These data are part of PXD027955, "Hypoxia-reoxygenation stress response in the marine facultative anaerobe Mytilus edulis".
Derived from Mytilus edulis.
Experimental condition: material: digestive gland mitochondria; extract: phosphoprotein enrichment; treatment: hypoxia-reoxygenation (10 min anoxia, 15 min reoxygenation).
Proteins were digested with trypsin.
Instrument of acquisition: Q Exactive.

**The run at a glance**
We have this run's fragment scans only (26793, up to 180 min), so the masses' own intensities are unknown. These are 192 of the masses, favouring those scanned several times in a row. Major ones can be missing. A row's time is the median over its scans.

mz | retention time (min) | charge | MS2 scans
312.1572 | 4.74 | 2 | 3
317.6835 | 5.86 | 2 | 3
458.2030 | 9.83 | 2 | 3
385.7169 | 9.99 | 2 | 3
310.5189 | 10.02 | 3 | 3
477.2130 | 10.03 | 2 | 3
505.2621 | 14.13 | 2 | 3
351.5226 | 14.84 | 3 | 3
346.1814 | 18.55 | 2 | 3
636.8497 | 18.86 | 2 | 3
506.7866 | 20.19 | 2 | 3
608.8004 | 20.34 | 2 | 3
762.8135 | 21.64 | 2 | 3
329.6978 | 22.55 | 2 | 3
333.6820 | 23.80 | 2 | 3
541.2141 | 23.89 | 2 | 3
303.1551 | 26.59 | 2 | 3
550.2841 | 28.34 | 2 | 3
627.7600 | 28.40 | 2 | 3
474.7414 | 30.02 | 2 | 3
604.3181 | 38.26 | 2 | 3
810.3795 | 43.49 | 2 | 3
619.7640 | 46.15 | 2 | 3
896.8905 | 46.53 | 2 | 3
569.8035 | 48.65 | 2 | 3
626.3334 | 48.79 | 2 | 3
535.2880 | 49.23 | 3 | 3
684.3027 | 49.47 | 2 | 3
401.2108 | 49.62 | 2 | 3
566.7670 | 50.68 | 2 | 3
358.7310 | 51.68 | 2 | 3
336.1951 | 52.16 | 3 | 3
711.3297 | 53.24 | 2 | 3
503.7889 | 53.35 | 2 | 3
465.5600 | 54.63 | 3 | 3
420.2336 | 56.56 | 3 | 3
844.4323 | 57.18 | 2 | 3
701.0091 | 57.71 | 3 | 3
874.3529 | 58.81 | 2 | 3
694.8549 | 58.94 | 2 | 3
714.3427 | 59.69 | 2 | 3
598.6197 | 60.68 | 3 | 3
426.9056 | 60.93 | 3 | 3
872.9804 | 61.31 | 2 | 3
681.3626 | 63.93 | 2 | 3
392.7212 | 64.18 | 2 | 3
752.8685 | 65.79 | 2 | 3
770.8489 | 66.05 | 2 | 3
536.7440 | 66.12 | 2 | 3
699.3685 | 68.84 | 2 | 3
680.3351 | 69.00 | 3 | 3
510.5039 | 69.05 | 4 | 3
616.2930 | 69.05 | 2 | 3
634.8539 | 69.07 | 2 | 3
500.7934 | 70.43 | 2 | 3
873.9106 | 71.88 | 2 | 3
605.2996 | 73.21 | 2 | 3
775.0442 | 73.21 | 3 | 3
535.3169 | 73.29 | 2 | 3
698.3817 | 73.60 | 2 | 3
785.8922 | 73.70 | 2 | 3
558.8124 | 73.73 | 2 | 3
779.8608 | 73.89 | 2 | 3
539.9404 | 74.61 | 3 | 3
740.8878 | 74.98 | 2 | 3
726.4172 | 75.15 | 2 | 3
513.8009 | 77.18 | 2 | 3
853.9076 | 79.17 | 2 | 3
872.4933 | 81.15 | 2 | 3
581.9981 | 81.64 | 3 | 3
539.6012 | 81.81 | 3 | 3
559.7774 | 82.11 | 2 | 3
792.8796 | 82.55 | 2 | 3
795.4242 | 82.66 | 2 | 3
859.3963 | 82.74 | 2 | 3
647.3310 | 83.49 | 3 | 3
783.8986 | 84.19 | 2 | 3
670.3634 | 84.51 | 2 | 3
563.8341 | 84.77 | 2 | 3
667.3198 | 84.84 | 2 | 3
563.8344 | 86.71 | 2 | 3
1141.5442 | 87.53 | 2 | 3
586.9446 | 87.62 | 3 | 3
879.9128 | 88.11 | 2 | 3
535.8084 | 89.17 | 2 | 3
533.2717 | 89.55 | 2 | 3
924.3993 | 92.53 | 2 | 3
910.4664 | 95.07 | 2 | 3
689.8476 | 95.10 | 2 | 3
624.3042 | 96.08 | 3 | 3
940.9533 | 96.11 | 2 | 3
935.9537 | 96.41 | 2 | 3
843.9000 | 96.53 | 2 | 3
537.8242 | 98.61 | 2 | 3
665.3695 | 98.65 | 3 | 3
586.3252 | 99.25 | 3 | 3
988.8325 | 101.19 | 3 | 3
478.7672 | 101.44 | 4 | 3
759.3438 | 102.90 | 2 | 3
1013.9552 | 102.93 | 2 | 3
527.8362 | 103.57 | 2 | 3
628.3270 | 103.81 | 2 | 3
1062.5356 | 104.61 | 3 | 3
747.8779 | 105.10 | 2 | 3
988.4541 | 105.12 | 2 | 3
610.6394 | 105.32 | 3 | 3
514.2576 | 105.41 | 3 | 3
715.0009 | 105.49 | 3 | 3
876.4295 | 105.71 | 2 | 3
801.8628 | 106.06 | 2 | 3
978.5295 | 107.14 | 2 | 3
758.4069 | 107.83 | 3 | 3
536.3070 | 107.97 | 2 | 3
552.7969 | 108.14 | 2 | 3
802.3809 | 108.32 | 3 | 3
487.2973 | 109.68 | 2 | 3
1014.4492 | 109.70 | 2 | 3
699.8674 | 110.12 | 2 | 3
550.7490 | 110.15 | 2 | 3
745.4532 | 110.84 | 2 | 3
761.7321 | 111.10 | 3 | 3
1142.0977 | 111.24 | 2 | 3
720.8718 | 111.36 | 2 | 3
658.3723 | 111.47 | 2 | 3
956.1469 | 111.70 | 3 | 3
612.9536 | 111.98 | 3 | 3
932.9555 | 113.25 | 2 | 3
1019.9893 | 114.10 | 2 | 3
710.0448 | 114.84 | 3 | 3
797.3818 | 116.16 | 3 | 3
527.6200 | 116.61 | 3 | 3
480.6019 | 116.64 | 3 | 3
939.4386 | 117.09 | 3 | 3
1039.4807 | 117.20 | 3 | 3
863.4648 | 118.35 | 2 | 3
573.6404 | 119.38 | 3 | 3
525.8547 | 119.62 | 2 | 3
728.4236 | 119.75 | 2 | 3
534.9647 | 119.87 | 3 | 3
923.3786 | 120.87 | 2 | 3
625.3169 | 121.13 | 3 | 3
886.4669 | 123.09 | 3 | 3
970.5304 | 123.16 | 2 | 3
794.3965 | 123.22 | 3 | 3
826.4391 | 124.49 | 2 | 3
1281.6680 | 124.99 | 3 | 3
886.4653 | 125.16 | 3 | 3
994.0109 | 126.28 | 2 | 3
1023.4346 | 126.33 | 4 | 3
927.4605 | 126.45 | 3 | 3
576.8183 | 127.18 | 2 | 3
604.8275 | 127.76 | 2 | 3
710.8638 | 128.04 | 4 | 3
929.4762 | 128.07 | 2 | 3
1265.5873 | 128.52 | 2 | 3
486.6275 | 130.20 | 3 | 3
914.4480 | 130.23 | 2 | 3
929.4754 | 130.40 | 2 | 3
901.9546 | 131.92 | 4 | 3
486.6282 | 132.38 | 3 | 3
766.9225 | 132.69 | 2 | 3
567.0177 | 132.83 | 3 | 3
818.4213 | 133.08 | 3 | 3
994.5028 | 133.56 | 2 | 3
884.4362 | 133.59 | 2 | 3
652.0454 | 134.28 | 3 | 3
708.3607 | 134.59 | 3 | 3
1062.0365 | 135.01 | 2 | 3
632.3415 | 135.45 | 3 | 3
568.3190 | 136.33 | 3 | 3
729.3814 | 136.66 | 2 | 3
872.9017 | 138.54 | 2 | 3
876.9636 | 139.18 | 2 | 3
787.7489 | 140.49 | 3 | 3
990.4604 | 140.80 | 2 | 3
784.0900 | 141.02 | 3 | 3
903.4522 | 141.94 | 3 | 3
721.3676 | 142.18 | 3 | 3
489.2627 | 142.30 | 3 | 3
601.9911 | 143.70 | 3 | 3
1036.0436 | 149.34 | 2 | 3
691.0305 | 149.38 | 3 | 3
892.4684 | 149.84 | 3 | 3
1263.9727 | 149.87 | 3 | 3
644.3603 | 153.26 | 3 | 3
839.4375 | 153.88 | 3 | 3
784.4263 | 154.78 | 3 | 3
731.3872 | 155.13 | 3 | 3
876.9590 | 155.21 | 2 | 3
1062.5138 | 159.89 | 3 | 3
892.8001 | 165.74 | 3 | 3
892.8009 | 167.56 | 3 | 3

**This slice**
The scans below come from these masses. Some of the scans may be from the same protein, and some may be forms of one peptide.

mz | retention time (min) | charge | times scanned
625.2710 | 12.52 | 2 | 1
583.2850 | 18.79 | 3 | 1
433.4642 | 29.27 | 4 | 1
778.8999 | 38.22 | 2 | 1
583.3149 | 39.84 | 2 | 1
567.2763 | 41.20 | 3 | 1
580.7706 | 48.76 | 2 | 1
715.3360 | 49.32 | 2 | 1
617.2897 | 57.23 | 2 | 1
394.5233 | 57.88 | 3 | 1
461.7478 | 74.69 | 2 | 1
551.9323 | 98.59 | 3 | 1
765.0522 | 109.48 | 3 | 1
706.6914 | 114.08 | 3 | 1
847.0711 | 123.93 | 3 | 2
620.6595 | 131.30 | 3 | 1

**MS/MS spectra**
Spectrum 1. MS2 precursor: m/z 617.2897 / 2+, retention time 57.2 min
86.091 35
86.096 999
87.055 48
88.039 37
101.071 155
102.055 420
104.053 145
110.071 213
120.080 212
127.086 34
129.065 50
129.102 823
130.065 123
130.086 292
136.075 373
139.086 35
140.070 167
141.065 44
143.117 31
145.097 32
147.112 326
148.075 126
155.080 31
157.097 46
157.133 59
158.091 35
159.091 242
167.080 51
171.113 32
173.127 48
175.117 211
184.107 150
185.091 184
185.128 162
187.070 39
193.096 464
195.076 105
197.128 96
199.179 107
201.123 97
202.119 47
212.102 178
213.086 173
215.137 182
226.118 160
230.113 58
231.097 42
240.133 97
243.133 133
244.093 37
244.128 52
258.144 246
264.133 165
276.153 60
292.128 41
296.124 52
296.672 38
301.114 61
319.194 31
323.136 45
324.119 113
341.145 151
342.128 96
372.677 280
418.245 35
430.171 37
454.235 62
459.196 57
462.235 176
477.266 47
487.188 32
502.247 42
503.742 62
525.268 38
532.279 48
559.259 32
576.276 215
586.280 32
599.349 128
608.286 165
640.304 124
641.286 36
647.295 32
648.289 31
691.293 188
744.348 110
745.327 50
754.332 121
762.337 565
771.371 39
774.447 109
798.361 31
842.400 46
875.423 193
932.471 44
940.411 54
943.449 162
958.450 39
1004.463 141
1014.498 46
Assigned peaks: 147.112 [y1 +K], 276.153 [y2 +E], 462.235 [y3 +W], 576.276 [y4 +N], 691.293 [y5 +D], 762.337 [y6 +A], 875.423 [y7 +I], 1004.463 [y8 +E], 230.113 [b2 +QT], 129.102 [y1-H2O], 130.086 [y1-NH3], 258.144 [y2-H2O], 212.102 [b2-H2O], 213.086 [b2-NH3], 341.145 [b3-H2O], 342.128 [b3-NH3], 525.268 [b5-H2O], 754.332 [b7-H2O], 940.411 [b8-H2O], 101.071 [a1], 202.119 [a2], 608.286 [p-H2O++], 157.133 [IA-CO internal], 185.128 [IA internal], 187.070 [AD internal], 215.137 [EI-CO internal], 231.097 [TE internal], 243.133 [EI internal], 301.114 [ADN internal], 430.171 [NWE internal], 487.188 [ADNW internal], 86.096 [L/I immonium], 87.055 [N immonium], 88.039 [D immonium], 102.055 [E immonium], 159.091 [W immonium]
Candidates:
- QTEIADNWEK - almost certain
From: SPTA (MEDL_68691, A0A8S3VJJ1)

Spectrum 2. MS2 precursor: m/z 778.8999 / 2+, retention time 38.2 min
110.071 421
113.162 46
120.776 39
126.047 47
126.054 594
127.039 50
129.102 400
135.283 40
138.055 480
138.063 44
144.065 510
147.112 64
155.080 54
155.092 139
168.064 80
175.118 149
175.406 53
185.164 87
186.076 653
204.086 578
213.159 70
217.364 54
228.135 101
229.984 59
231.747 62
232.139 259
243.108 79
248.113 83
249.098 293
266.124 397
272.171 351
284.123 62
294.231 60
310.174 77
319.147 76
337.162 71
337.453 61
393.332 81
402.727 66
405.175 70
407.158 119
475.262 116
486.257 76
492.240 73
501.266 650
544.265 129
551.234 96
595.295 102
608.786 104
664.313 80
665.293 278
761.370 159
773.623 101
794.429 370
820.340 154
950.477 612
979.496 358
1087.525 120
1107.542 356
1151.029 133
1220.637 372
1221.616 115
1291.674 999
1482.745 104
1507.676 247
Assigned peaks: 175.118 [y1 +R], 272.171 [y2 +P], 595.295 [y5 +GHE], 979.496 [y9], 1107.542 [y10 +Q], 1220.637 [y11 +L], 1291.674 [y12 +A], 266.124 [b2 +HQ], 337.162 [b3 +A], 248.113 [b2-H2O], 249.098 [b2-NH3], 319.147 [b3-H2O], 501.266 [b10-H2O++], 110.071 [H immonium]
Candidates:
- HQALQAELAGHEPR - almost certain
From: SPTA (MEDL_68691, A0A8S3VJJ1)

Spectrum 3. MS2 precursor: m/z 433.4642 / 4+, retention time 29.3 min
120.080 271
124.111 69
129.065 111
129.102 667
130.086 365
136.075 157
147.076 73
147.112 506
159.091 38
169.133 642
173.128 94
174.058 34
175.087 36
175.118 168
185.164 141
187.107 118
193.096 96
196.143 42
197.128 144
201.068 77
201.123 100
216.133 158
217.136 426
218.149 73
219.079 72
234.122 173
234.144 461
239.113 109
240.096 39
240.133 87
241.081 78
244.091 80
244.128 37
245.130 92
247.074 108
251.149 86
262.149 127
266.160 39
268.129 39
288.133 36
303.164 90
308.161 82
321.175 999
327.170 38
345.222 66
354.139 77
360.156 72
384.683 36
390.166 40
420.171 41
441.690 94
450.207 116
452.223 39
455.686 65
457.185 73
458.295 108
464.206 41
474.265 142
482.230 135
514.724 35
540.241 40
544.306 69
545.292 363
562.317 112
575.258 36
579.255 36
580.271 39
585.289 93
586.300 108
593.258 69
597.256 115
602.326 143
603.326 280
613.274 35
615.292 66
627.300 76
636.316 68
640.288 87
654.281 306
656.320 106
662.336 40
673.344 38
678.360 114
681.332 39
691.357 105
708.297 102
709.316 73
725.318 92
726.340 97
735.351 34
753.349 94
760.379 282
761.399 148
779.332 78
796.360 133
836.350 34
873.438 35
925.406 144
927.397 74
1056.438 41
Assigned peaks: 147.112 [y1 +K], 234.144 [y2 +S], 321.175 [y3 +S], 562.317 [y5 +QI], 691.357 [y6 +E], 245.130 [b2 +LM], 360.156 [b3 +D], 129.102 [y1-H2O], 130.086 [y1-NH3], 216.133 [y2-H2O], 303.164 [y3-H2O], 544.306 [y5-H2O], 545.292 [y5-NH3], 673.344 [y6-H2O], 627.300 [y11-NH3++], 640.288 [b11-H2O++], 217.136 [a2], 354.139 [DTH internal], 482.230 [DTHK internal]
Candidates:
- LMDTHKDQAEQISSK - highly likely
From: SPTA (MEDL_68691, A0A8S3VJJ1)

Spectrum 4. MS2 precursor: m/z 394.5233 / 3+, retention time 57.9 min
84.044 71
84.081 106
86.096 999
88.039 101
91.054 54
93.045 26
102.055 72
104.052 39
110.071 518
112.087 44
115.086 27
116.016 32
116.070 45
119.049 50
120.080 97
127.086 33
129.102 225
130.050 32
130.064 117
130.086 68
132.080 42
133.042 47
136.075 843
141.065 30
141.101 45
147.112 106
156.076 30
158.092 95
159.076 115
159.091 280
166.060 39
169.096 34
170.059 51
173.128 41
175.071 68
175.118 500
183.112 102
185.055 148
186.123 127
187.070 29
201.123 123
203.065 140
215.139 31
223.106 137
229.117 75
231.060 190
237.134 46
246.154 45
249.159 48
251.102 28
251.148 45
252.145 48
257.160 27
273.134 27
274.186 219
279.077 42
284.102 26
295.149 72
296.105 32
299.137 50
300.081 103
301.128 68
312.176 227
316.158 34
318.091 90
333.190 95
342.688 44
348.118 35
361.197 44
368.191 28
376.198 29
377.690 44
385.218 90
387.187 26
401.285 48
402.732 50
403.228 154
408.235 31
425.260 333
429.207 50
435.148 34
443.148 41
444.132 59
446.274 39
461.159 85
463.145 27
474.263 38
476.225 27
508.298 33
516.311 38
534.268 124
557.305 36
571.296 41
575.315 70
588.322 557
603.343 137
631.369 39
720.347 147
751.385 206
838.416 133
Assigned peaks: 175.118 [y1 +R], 312.176 [y2 +H], 425.260 [y3 +L], 588.322 [y4 +Y], 751.385 [y5 +Y], 376.198 [y5++], 838.416 [y6 +S], 229.117 [b2 +LD], 158.092 [y1-NH3], 295.149 [y2-NH3], 408.235 [y3-NH3], 571.296 [y4-NH3], 201.123 [a2], 175.071 [DS-CO internal], 185.055 [DS-H2O internal], 203.065 [DS internal], 223.106 [SY-CO internal], 231.060 [DD internal], 251.102 [SY internal], 251.148 [LH internal], 300.081 [DDS-H2O internal], 318.091 [DDS internal], 86.096 [L/I immonium], 88.039 [D immonium], 110.071 [H immonium], 112.087 [R-NH3 immonium], 136.075 [Y immonium]
Candidates:
- LDDSYYLHR - almost certain
From: SPTA (MEDL_68691, A0A8S3VJJ1)

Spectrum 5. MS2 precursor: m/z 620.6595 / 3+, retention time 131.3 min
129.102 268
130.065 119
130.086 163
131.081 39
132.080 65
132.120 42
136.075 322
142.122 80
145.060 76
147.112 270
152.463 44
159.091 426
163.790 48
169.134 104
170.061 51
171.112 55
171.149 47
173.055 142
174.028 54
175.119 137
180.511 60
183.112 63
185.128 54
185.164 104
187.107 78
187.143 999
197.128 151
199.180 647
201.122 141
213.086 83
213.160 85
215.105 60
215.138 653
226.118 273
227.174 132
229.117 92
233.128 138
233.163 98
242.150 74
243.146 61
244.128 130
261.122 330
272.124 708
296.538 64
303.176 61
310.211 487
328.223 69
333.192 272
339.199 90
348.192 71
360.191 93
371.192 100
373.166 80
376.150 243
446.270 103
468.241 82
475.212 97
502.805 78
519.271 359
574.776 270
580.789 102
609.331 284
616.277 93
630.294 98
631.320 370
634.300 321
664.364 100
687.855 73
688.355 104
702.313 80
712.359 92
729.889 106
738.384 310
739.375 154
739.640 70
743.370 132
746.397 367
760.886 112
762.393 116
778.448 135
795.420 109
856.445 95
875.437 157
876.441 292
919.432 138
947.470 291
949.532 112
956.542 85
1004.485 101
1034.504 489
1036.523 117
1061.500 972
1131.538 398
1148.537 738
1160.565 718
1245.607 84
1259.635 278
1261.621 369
Assigned peaks: 147.112 [y1 +K], 333.192 [y2 +W], 519.271 [y3 +W], 634.300 [y4 +D], 762.393 [y5 +K], 876.441 [y6 +N], 947.470 [y7 +A], 1034.504 [y8 +S], 1148.537 [y9 +N], 574.776 [y9++], 1261.621 [y10 +L], 631.320 [y10++], 687.855 [y11++ +L], 738.384 [y12++ +T], 173.055 [b2 +GD], 272.124 [b3 +V], 129.102 [y1-H2O], 130.086 [y1-NH3], 468.241 [b5-H2O], 145.060 [a2], 244.128 [a3], 310.211 [LTL-H2O internal], 328.223 [LTL internal], 159.091 [W immonium], 688.355 [y11++ isotope]
Candidates:
- GDVLTLLNSANKDWWK - almost certain
From: SPTA (MEDL_68691, A0A8S3VJJ1)
Likely also present: ILDPYVVGEEHYTVAR (3+, m/z 620.99): 175.119 [y1], 227.174 [b2], 446.270 [y4], 609.331 [y5], 746.397 [y6], 875.437 [y7], 1061.500 [y9], 1160.565 [y10], 1259.635 [y11]

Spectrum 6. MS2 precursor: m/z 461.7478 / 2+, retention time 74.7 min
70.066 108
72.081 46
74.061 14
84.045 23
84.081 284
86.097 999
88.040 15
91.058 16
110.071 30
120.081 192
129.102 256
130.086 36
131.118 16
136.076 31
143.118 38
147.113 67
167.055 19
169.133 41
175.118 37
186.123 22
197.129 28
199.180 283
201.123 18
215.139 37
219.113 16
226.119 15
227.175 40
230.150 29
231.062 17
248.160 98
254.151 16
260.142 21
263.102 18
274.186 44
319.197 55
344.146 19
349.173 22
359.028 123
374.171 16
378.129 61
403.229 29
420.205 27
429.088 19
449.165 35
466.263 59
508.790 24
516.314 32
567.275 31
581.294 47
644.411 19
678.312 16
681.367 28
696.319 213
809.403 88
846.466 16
Assigned peaks: 147.113 [y1 +K], 248.160 [y2 +T], 319.197 [y3 +A], 466.263 [y4 +F], 581.294 [y5 +D], 696.319 [y6 +D], 809.403 [y7 +L], 227.175 [b2 +LL], 129.102 [y1-H2O], 130.086 [y1-NH3], 230.150 [y2-H2O], 678.312 [y6-H2O], 199.180 [a2], 219.113 [FA internal], 231.062 [DD internal], 263.102 [DF internal], 344.146 [LDD internal], 378.129 [DDF internal], 449.165 [DDFA internal], 74.061 [T immonium], 84.081 [K-NH3 immonium], 86.097 [L/I immonium], 88.040 [D immonium], 120.081 [F immonium]
Candidates:
- LLDDFATK - almost certain
From: SPTA (MEDL_68691, A0A8S3VJJ1)
Likely also present: KFDIKPVGLSDKLEVR (4+, m/z 461.77): 175.118 [y1], 274.186 [y2], 403.229 [y3], 516.314 [y4], 644.411 [y5], 846.466 [y7]

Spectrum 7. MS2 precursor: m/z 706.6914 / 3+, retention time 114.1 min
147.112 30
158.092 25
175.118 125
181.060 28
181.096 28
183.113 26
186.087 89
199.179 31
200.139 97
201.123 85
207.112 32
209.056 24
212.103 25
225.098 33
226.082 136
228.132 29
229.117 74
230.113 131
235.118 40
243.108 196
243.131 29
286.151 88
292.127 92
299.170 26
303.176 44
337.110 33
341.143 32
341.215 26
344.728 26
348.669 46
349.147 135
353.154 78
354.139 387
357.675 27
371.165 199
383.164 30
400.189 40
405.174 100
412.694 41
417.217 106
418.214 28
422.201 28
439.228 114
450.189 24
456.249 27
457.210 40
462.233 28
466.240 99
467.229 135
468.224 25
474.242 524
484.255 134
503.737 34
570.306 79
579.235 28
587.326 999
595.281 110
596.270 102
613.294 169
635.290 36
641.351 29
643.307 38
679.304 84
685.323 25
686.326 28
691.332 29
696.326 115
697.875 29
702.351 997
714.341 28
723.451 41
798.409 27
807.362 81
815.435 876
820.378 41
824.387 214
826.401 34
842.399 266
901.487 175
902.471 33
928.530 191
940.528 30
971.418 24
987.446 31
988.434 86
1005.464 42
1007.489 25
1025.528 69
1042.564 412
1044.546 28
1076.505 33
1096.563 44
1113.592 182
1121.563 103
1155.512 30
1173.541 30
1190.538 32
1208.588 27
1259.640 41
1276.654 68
Assigned peaks: 175.118 [y1 +R], 303.176 [y2 +Q], 417.217 [y3 +N], 474.242 [y4 +G], 587.326 [y5 +L], 702.351 [y6 +D], 815.435 [y7 +L], 928.530 [y8 +L], 1042.564 [y9 +N], 1113.592 [y10 +A], 1276.654 [y11 +Y], 243.108 [b2 +QN], 371.165 [b3 +Q], 484.255 [b4 +I], 613.294 [b5 +E], 714.341 [b6 +T], 842.399 [b7 +Q], 1005.464 [b8 +Y], 1076.505 [b9 +A], 1190.538 [b10 +N], 158.092 [y1-NH3], 286.151 [y2-NH3], 400.189 [y3-NH3], 457.210 [y4-NH3], 570.306 [y5-NH3], 685.323 [y6-NH3], 798.409 [y7-NH3], 456.249 [y8-NH3++], 1025.528 [y9-NH3], 1096.563 [y10-NH3], 1259.640 [y11-NH3], 225.098 [b2-H2O], 226.082 [b2-NH3], 353.154 [b3-H2O], 354.139 [b3-NH3], 466.240 [b4-H2O], 467.229 [b4-NH3], 595.281 [b5-H2O], 596.270 [b5-NH3], 696.326 [b6-H2O], 824.387 [b7-H2O], 987.446 [b8-H2O], 988.434 [b8-NH3], 186.087 [AN internal], 200.139 [NL-CO internal], 201.123 [LD-CO internal], 212.103 [TQ-H2O internal], 228.132 [NL internal], 229.117 [LD internal], 230.113 [TQ internal], 243.131 [IE internal], 292.127 [QY internal], 299.170 [ANL internal], 341.215 [NLL internal], 462.233 [YANL internal]
Candidates:
- QNQIETQYANLLDLGNQR - almost certain
From: SPTA (MEDL_68691, A0A8S3VJJ1)

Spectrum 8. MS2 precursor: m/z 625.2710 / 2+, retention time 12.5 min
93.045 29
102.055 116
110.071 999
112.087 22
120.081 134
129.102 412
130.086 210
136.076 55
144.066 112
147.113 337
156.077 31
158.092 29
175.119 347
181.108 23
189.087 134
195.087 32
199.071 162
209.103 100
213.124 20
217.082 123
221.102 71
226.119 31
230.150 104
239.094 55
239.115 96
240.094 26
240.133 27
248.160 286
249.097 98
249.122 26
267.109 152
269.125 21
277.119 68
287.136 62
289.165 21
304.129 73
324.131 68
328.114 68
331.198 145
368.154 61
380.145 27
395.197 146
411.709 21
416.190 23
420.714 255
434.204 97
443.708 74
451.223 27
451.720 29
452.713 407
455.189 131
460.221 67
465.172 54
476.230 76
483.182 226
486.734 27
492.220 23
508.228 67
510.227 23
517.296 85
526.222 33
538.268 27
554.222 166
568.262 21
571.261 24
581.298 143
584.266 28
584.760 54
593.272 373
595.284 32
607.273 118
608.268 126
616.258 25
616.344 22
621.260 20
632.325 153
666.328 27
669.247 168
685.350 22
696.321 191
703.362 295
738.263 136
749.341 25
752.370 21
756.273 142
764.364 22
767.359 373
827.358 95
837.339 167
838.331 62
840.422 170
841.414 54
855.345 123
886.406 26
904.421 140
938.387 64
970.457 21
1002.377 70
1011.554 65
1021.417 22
Assigned peaks: 147.113 [y1 +K], 248.160 [y2 +T], 395.197 [y3 +M(+15.99)], 581.298 [y5 +SV], 696.321 [y6 +D], 767.359 [y7 +A], 904.421 [y8 +H], 452.713 [y8++], 217.082 [b2 +DT], 483.182 [b4 +EH], 554.222 [b5 +A], 669.247 [b6 +D], 756.273 [b7 +S], 855.345 [b8 +V], 1002.377 [b9 +M(+15.99)], 129.102 [y1-H2O], 130.086 [y1-NH3], 230.150 [y2-H2O], 331.198 [y3-CH4SO], 517.296 [y5-CH4SO], 632.325 [y6-CH4SO], 703.362 [y7-CH4SO], 749.341 [y7-H2O], 840.422 [y8-CH4SO], 886.406 [y8-H2O], 420.714 [y8-CH4SO++], 443.708 [y8-H2O++], 508.228 [y9-H2O++], 199.071 [b2-H2O], 328.114 [b3-H2O], 465.172 [b4-H2O], 738.263 [b7-H2O], 837.339 [b8-H2O], 938.387 [b9-CH4SO], 189.087 [a2], 455.189 [a4], 526.222 [a5], 827.358 [a8], 593.272 [p-CH4SO++], 616.258 [p-H2O++], 181.108 [HA-CO internal], 209.103 [HA internal], 239.115 [EH-CO internal], 249.097 [EH-H2O internal], 267.109 [EH internal], 324.131 [HAD internal], 368.154 [TEH internal], 102.055 [E immonium], 110.071 [H immonium]
Candidates:
- DTEHADSVM(+15.99)TK - almost certain
From: SPTA (MEDL_68691, A0A8S3VJJ1)

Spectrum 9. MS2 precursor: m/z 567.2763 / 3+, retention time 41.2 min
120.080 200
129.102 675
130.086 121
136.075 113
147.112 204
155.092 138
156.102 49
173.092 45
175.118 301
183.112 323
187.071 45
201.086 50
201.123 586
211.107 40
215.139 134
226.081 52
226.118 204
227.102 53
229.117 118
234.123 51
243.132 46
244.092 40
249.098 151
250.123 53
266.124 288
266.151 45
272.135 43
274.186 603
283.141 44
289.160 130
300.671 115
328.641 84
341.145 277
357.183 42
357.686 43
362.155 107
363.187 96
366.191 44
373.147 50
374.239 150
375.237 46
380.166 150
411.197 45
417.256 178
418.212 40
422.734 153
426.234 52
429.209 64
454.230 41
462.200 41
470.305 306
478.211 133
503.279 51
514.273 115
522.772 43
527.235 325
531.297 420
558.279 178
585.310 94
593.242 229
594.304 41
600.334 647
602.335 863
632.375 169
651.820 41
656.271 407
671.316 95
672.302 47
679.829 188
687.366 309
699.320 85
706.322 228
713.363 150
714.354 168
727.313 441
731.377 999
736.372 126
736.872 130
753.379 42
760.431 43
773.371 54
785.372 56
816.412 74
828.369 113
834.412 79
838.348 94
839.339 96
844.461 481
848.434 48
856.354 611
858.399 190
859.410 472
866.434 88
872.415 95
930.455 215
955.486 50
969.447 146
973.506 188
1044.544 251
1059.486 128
Assigned peaks: 175.118 [y1 +R], 289.160 [y2 +N], 417.256 [y3 +K], 531.297 [y4 +N], 266.151 [y4++], 602.335 [y5 +A], 731.377 [y6 +E], 366.191 [y6++], 844.461 [y7 +L], 422.734 [y7++], 973.506 [y8 +E], 1044.544 [y9 +A], 522.772 [y9++], 266.124 [b2 +HQ], 380.166 [b3 +N], 527.235 [b4 +F], 656.271 [b5 +E], 328.641 [b5++], 727.313 [b6 +A], 856.354 [b7 +E], 969.447 [b8 +L], 272.135 [y2-NH3], 514.273 [y4-NH3], 585.310 [y5-NH3], 713.363 [y6-H2O], 714.354 [y6-NH3], 357.183 [y6-H2O++], 955.486 [y8-H2O], 651.820 [y11-H2O++], 773.371 [y13-NH3++], 249.098 [b2-NH3], 362.155 [b3-H2O], 838.348 [b7-H2O], 699.320 [a6], 173.092 [EA-CO internal], 201.086 [EA internal], 215.139 [EL-CO internal], 243.132 [EL internal], 462.200 [NFEA internal], 120.080 [F immonium]
Candidates:
- HQNFEAELEANKNR - almost certain
From: SPTA (MEDL_68691, A0A8S3VJJ1)
Likely also present: EVLGNKENESPENIK (3+, m/z 567.29): 147.112 [y1], 229.117 [b2], 374.239 [y3], 503.279 [y4], 600.334 [y5], 687.366 [y6], 816.412 [y7], 930.455 [y8], 1059.486 [y9]

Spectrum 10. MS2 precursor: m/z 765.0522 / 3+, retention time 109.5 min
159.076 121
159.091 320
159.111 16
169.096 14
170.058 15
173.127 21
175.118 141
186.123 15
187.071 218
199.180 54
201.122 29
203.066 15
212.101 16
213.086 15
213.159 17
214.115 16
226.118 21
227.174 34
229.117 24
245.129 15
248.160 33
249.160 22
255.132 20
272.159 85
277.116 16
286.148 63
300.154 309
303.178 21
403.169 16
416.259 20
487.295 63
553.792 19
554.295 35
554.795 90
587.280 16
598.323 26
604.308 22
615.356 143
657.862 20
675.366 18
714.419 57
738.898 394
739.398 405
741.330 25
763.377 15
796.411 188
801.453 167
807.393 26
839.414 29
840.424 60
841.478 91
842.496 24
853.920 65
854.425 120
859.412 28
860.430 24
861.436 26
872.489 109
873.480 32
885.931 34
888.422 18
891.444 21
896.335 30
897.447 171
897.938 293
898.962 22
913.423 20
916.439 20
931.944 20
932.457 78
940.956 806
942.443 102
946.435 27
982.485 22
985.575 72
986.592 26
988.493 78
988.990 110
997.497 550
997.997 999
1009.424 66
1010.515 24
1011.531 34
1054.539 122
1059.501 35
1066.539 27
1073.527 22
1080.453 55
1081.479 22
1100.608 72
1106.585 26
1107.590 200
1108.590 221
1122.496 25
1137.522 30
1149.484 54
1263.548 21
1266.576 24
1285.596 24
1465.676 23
Assigned peaks: 175.118 [y1 +R], 303.178 [y2 +Q], 416.259 [y3 +L], 487.295 [y4 +A], 615.356 [y5 +Q], 714.419 [y6 +V], 801.453 [y7 +S], 872.489 [y8 +A], 985.575 [y9 +L], 1100.608 [y10 +D], 738.898 [y13++ +YGR], 796.411 [y14++ +D], 853.920 [y15++ +D], 897.447 [y16++ +S], 940.956 [y17++ +S], 997.497 [y18++ +L], 187.071 [b2 +DA], 300.154 [b3 +I], 286.148 [y2-NH3], 598.323 [y5-NH3], 888.422 [y16-H2O++], 931.944 [y17-H2O++], 988.493 [y18-H2O++], 988.990 [y18-NH3++], 159.076 [a2], 272.159 [a3], 173.127 [LS-CO internal], 199.180 [IL-CO internal], 201.122 [LS internal], 203.066 [SD internal], 227.174 [IL internal], 229.117 [DL internal], 739.398 [y13++ isotope], 854.425 [y15++ isotope], 997.997 [y18++ isotope]
Candidates:
- DAILSSDDYGRDLASVQALQR - almost certain
From: SPTA (MEDL_68691, A0A8S3VJJ1)

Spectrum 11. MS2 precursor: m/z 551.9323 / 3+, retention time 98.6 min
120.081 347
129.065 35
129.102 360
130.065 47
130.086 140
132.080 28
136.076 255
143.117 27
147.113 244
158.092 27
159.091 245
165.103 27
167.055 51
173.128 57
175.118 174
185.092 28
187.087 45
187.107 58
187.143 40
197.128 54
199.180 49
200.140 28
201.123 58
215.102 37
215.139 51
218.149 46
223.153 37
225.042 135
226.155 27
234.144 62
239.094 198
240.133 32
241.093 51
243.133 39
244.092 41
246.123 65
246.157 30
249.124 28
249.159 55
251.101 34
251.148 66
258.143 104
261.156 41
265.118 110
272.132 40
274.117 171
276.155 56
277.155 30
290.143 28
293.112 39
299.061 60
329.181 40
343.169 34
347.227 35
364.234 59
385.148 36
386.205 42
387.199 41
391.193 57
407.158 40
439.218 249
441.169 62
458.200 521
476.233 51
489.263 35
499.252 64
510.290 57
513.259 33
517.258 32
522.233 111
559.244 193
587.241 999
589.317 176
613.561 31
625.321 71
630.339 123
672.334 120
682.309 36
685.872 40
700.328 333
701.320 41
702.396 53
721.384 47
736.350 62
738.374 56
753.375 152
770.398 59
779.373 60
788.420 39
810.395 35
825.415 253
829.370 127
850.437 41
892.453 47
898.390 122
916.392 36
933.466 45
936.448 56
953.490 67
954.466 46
Assigned peaks: 147.113 [y1 +K], 276.155 [y2 +E], 439.218 [y3 +Y], 738.374 [y5 +WI], 825.415 [y6 +S], 954.466 [y7 +E], 272.132 [b2 +RD], 343.169 [b3 +A], 458.200 [b4 +D], 587.241 [b5 +E], 700.328 [b6 +L], 829.370 [b7 +E], 916.392 [b8 +S], 129.102 [y1-H2O], 130.086 [y1-NH3], 258.143 [y2-H2O], 936.448 [y7-H2O], 441.169 [b4-NH3], 682.309 [b6-H2O], 898.390 [b8-H2O], 559.244 [a5], 672.334 [a6], 215.139 [EL-CO internal], 243.133 [EL internal], 246.123 [SW-CO internal], 249.159 [IY-CO internal], 265.118 [YE-CO internal], 274.117 [SW internal], 277.155 [IY internal], 293.112 [YE internal], 387.199 [SWI internal], 136.076 [Y immonium], 159.091 [W immonium]
Candidates:
- RDADELESWIYEK - almost certain
From: SPTA (MEDL_68691, A0A8S3VJJ1)

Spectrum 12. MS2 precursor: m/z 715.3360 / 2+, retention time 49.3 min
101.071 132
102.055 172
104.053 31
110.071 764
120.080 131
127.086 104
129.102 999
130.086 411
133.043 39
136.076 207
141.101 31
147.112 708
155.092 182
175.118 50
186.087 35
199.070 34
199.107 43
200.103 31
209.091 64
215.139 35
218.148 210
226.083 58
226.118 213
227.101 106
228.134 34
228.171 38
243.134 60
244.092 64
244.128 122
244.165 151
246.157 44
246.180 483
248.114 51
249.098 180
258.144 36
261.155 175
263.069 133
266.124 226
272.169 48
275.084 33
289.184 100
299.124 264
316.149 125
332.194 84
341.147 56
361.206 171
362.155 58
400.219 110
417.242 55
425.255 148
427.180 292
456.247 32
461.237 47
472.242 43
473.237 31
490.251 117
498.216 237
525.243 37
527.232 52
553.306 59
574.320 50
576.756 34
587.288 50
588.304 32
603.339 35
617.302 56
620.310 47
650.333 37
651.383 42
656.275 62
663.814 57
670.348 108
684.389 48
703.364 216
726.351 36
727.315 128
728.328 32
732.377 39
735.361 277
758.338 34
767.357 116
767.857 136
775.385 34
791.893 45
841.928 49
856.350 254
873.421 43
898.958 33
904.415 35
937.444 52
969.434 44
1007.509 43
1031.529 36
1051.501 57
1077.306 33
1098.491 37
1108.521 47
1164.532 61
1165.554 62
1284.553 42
Relative to scan 9, the neutral mass is about 270.15 Da lighter. Shared peaks include that scan's b2, b4, b5, b6, b7 and b8. Moved by the same mass: scan 9's y4 to 261.155 (y2 here), y5 to 332.194 (y3 here), y6 to 461.237 (y4 here), y7 to 574.320 (y5 here), y8 to 703.364 (y6 here).
Assigned peaks: 147.112 [y1 +K], 261.155 [y2 +N], 332.194 [y3 +A], 461.237 [y4 +E], 574.320 [y5 +L], 703.364 [y6 +E], 1164.532 [y10], 266.124 [b2 +HQ], 527.232 [b4 +NF], 656.275 [b5 +E], 727.315 [b6 +A], 856.350 [b7 +E], 969.434 [b8 +L], 1098.491 [b9 +E], 129.102 [y1-H2O], 130.086 [y1-NH3], 244.128 [y2-NH3], 248.114 [b2-H2O], 249.098 [b2-NH3], 362.155 [b3-H2O], 576.756 [b10-NH3++], 101.071 [Q immonium], 102.055 [E immonium], 110.071 [H immonium], 120.080 [F immonium]
Candidates:
- HQNFEAELEANK - almost certain
From: SPTA (MEDL_68691, A0A8S3VJJ1)

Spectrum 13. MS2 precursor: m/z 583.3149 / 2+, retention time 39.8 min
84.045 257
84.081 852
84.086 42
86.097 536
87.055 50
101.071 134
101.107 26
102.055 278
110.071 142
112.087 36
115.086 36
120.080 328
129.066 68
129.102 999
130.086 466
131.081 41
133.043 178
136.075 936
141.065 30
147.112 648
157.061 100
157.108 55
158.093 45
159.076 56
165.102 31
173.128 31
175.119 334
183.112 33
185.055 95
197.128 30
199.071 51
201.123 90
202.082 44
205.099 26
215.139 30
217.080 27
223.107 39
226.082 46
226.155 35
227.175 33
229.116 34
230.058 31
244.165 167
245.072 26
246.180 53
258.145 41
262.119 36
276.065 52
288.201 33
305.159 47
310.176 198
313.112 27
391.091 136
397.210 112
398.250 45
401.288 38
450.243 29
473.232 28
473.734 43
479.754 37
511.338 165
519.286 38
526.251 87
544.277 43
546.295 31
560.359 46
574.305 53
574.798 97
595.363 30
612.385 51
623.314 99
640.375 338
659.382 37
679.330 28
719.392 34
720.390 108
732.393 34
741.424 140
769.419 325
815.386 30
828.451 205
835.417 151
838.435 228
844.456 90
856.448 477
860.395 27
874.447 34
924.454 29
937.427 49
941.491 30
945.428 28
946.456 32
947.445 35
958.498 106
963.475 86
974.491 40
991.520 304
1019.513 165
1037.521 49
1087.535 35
Assigned peaks: 147.112 [y1 +K], 310.176 [y2 +Y], 397.210 [y3 +S], 526.251 [y4 +E], 398.250 [b3 +RQL], 511.338 [b4 +L], 640.375 [b5 +E], 769.419 [b6 +E], 856.448 [b7 +S], 1019.513 [b8 +Y], 129.102 [y1-H2O], 130.086 [y1-NH3], 838.435 [b7-H2O], 612.385 [a5], 741.424 [a6], 828.451 [a7], 991.520 [a8], 574.305 [p-H2O++], 574.798 [p-NH3++], 199.071 [ES-H2O internal], 217.080 [ES internal], 227.175 [LL internal], 84.045 [E-H2O immonium], 84.081 [K-NH3 immonium], 86.097 [L/I immonium], 101.071 [Q immonium], 101.107 [K immonium], 102.055 [E immonium], 112.087 [R-NH3 immonium], 136.075 [Y immonium]
Candidates:
- RQLLEESYK - almost certain
From: SPTA (MEDL_68691, A0A8S3VJJ1)

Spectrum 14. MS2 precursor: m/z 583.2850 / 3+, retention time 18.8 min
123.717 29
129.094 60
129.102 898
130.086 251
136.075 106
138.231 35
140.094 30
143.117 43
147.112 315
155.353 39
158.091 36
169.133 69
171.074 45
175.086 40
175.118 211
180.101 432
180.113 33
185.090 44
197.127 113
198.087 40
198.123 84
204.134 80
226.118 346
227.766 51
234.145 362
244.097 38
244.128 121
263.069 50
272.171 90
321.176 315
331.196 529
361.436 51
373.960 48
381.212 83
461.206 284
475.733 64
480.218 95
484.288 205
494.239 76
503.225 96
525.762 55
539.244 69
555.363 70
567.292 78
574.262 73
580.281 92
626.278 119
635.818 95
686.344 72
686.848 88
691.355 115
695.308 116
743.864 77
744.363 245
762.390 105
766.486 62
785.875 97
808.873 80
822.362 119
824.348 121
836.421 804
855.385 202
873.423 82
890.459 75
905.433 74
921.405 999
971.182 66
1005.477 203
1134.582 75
Assigned peaks: 147.112 [y1 +K], 234.145 [y2 +S], 321.176 [y3 +S], 691.355 [y6 +EQI], 762.390 [y7 +A], 890.459 [y8 +Q], 1005.477 [y9 +D], 567.292 [y10++ +K], 635.818 [y11++ +H], 686.344 [y12++ +T], 743.864 [y13++ +D], 129.102 [y1-H2O], 130.086 [y1-NH3], 873.423 [y8-NH3], 494.239 [y9-H2O++], 808.873 [y14-NH3++], 197.127 [b2-CH4SO], 686.848 [y12++ isotope], 744.363 [y13++ isotope]
Candidates:
- LM(+15.99)DTHKDQAEQISSK isolated at M+1 - almost certain
From: SPTA (MEDL_68691, A0A8S3VJJ1)

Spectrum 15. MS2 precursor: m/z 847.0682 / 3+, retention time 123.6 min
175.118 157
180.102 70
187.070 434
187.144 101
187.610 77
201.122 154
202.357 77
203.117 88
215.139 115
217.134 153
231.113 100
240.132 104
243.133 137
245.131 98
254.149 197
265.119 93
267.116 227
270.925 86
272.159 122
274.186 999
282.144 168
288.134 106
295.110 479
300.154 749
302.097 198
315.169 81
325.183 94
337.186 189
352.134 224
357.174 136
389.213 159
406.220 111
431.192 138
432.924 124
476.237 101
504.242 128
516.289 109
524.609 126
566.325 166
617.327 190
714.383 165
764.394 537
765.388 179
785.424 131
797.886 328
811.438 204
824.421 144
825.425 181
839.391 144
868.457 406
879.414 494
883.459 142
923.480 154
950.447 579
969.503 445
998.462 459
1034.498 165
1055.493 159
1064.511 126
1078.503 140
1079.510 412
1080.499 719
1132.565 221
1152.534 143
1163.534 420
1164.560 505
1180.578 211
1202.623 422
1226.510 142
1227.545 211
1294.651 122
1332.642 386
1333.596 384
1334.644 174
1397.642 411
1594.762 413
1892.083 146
Assigned peaks: 566.325 [y4], 824.421 [y6 +EE], 923.480 [y7 +V], 1180.578 [y9 +EQ], 1594.762 [y13], 797.886 [y13++], 187.070 [b2 +EG], 300.154 [b3 +I], 431.192 [b4 +M], 1034.498 [y8-NH3], 282.144 [b3-H2O], 272.159 [a3], 825.425 [y6 isotope]
Candidates:
- EGIMIGEDVGEDLEQVEEYQKK isolated at M+1 - highly likely
From: SPTA (MEDL_68691, A0A8S3VJJ1)

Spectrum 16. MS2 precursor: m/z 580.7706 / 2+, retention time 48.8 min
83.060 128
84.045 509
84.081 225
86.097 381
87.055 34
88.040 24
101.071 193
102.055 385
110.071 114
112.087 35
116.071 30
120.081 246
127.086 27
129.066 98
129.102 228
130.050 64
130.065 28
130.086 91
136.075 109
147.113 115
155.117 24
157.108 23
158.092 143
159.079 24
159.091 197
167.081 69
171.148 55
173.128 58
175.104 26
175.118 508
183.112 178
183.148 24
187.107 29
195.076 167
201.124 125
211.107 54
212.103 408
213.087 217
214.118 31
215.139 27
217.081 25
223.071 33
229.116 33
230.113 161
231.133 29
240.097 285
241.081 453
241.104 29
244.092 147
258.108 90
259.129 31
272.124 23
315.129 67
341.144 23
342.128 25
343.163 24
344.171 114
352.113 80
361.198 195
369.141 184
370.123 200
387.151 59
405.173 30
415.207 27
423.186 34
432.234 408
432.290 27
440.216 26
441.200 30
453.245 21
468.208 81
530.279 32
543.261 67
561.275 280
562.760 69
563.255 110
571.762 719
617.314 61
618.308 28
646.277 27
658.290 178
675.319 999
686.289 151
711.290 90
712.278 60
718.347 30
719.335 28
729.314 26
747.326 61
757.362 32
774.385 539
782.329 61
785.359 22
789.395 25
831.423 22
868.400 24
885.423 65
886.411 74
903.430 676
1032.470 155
Assigned peaks: 175.118 [y1 +R], 361.198 [y2 +W], 432.234 [y3 +A], 561.275 [y4 +E], 675.319 [y5 +N], 774.385 [y6 +V], 903.430 [y7 +E], 1032.470 [y8 +E], 258.108 [b2 +QE], 387.151 [b3 +E], 157.108 [y1-H2O], 158.092 [y1-NH3], 344.171 [y2-NH3], 415.207 [y3-NH3], 543.261 [y4-H2O], 658.290 [y5-NH3], 757.362 [y6-NH3], 885.423 [y7-H2O], 886.411 [y7-NH3], 240.097 [b2-H2O], 241.081 [b2-NH3], 369.141 [b3-H2O], 370.123 [b3-NH3], 468.208 [b4-H2O], 711.290 [b6-H2O], 712.278 [b6-NH3], 782.329 [b7-H2O], 101.071 [a1], 230.113 [a2], 571.762 [p-H2O++], 201.124 [EV-CO internal], 211.107 [EV-H2O internal], 214.118 [VN internal], 229.116 [EV internal], 244.092 [NE internal], 315.129 [NEA internal], 343.163 [EVN internal], 84.045 [E-H2O immonium], 87.055 [N immonium], 102.055 [E immonium], 112.087 [R-NH3 immonium], 159.091 [W immonium]
Candidates:
- QEEVNEAWR - almost certain
From: SPTA (MEDL_68691, A0A8S3VJJ1)

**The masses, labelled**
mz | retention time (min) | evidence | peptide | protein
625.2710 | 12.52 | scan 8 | DTEHADSVM(+15.99)TK | SPTA (A0A8S3VJJ1)
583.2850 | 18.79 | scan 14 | LM(+15.99)DTHKDQAEQISSK isolated at M+1 | SPTA (A0A8S3VJJ1)
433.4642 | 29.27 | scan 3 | LMDTHKDQAEQISSK | SPTA (A0A8S3VJJ1)
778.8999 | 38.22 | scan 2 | HQALQAELAGHEPR | SPTA (A0A8S3VJJ1)
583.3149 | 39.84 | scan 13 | RQLLEESYK | SPTA (A0A8S3VJJ1)
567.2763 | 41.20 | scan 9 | HQNFEAELEANKNR | SPTA (A0A8S3VJJ1)
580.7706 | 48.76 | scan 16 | QEEVNEAWR | SPTA (A0A8S3VJJ1)
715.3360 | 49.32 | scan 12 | HQNFEAELEANK | SPTA (A0A8S3VJJ1)
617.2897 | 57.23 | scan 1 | QTEIADNWEK | SPTA (A0A8S3VJJ1)
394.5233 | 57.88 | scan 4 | LDDSYYLHR | SPTA (A0A8S3VJJ1)
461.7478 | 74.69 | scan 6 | LLDDFATK | SPTA (A0A8S3VJJ1)
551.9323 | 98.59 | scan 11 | RDADELESWIYEK | SPTA (A0A8S3VJJ1)
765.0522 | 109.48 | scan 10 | DAILSSDDYGRDLASVQALQR | SPTA (A0A8S3VJJ1)
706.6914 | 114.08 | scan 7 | QNQIETQYANLLDLGNQR | SPTA (A0A8S3VJJ1)
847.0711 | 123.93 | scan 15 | EGIMIGEDVGEDLEQVEEYQKK isolated at M+1 | SPTA (A0A8S3VJJ1)
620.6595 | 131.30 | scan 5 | GDVLTLLNSANKDWWK | SPTA (A0A8S3VJJ1)

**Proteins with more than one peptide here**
- Scans 1, 2, 3, 4, 5, 6, 7, 8, 9, 10, 11, 12, 13, 14, 15 and 16: 15 peptides of SPTA (MEDL_68691, A0A8S3VJJ1). These scans cover residues 85-97, 264-272, 309-329, 355-379, 391-399, 509-519, 559-566, 600-608, 648-661, 860-873, 1025-1040, 1079-1096 and 1124-1145 of its 1787 residues.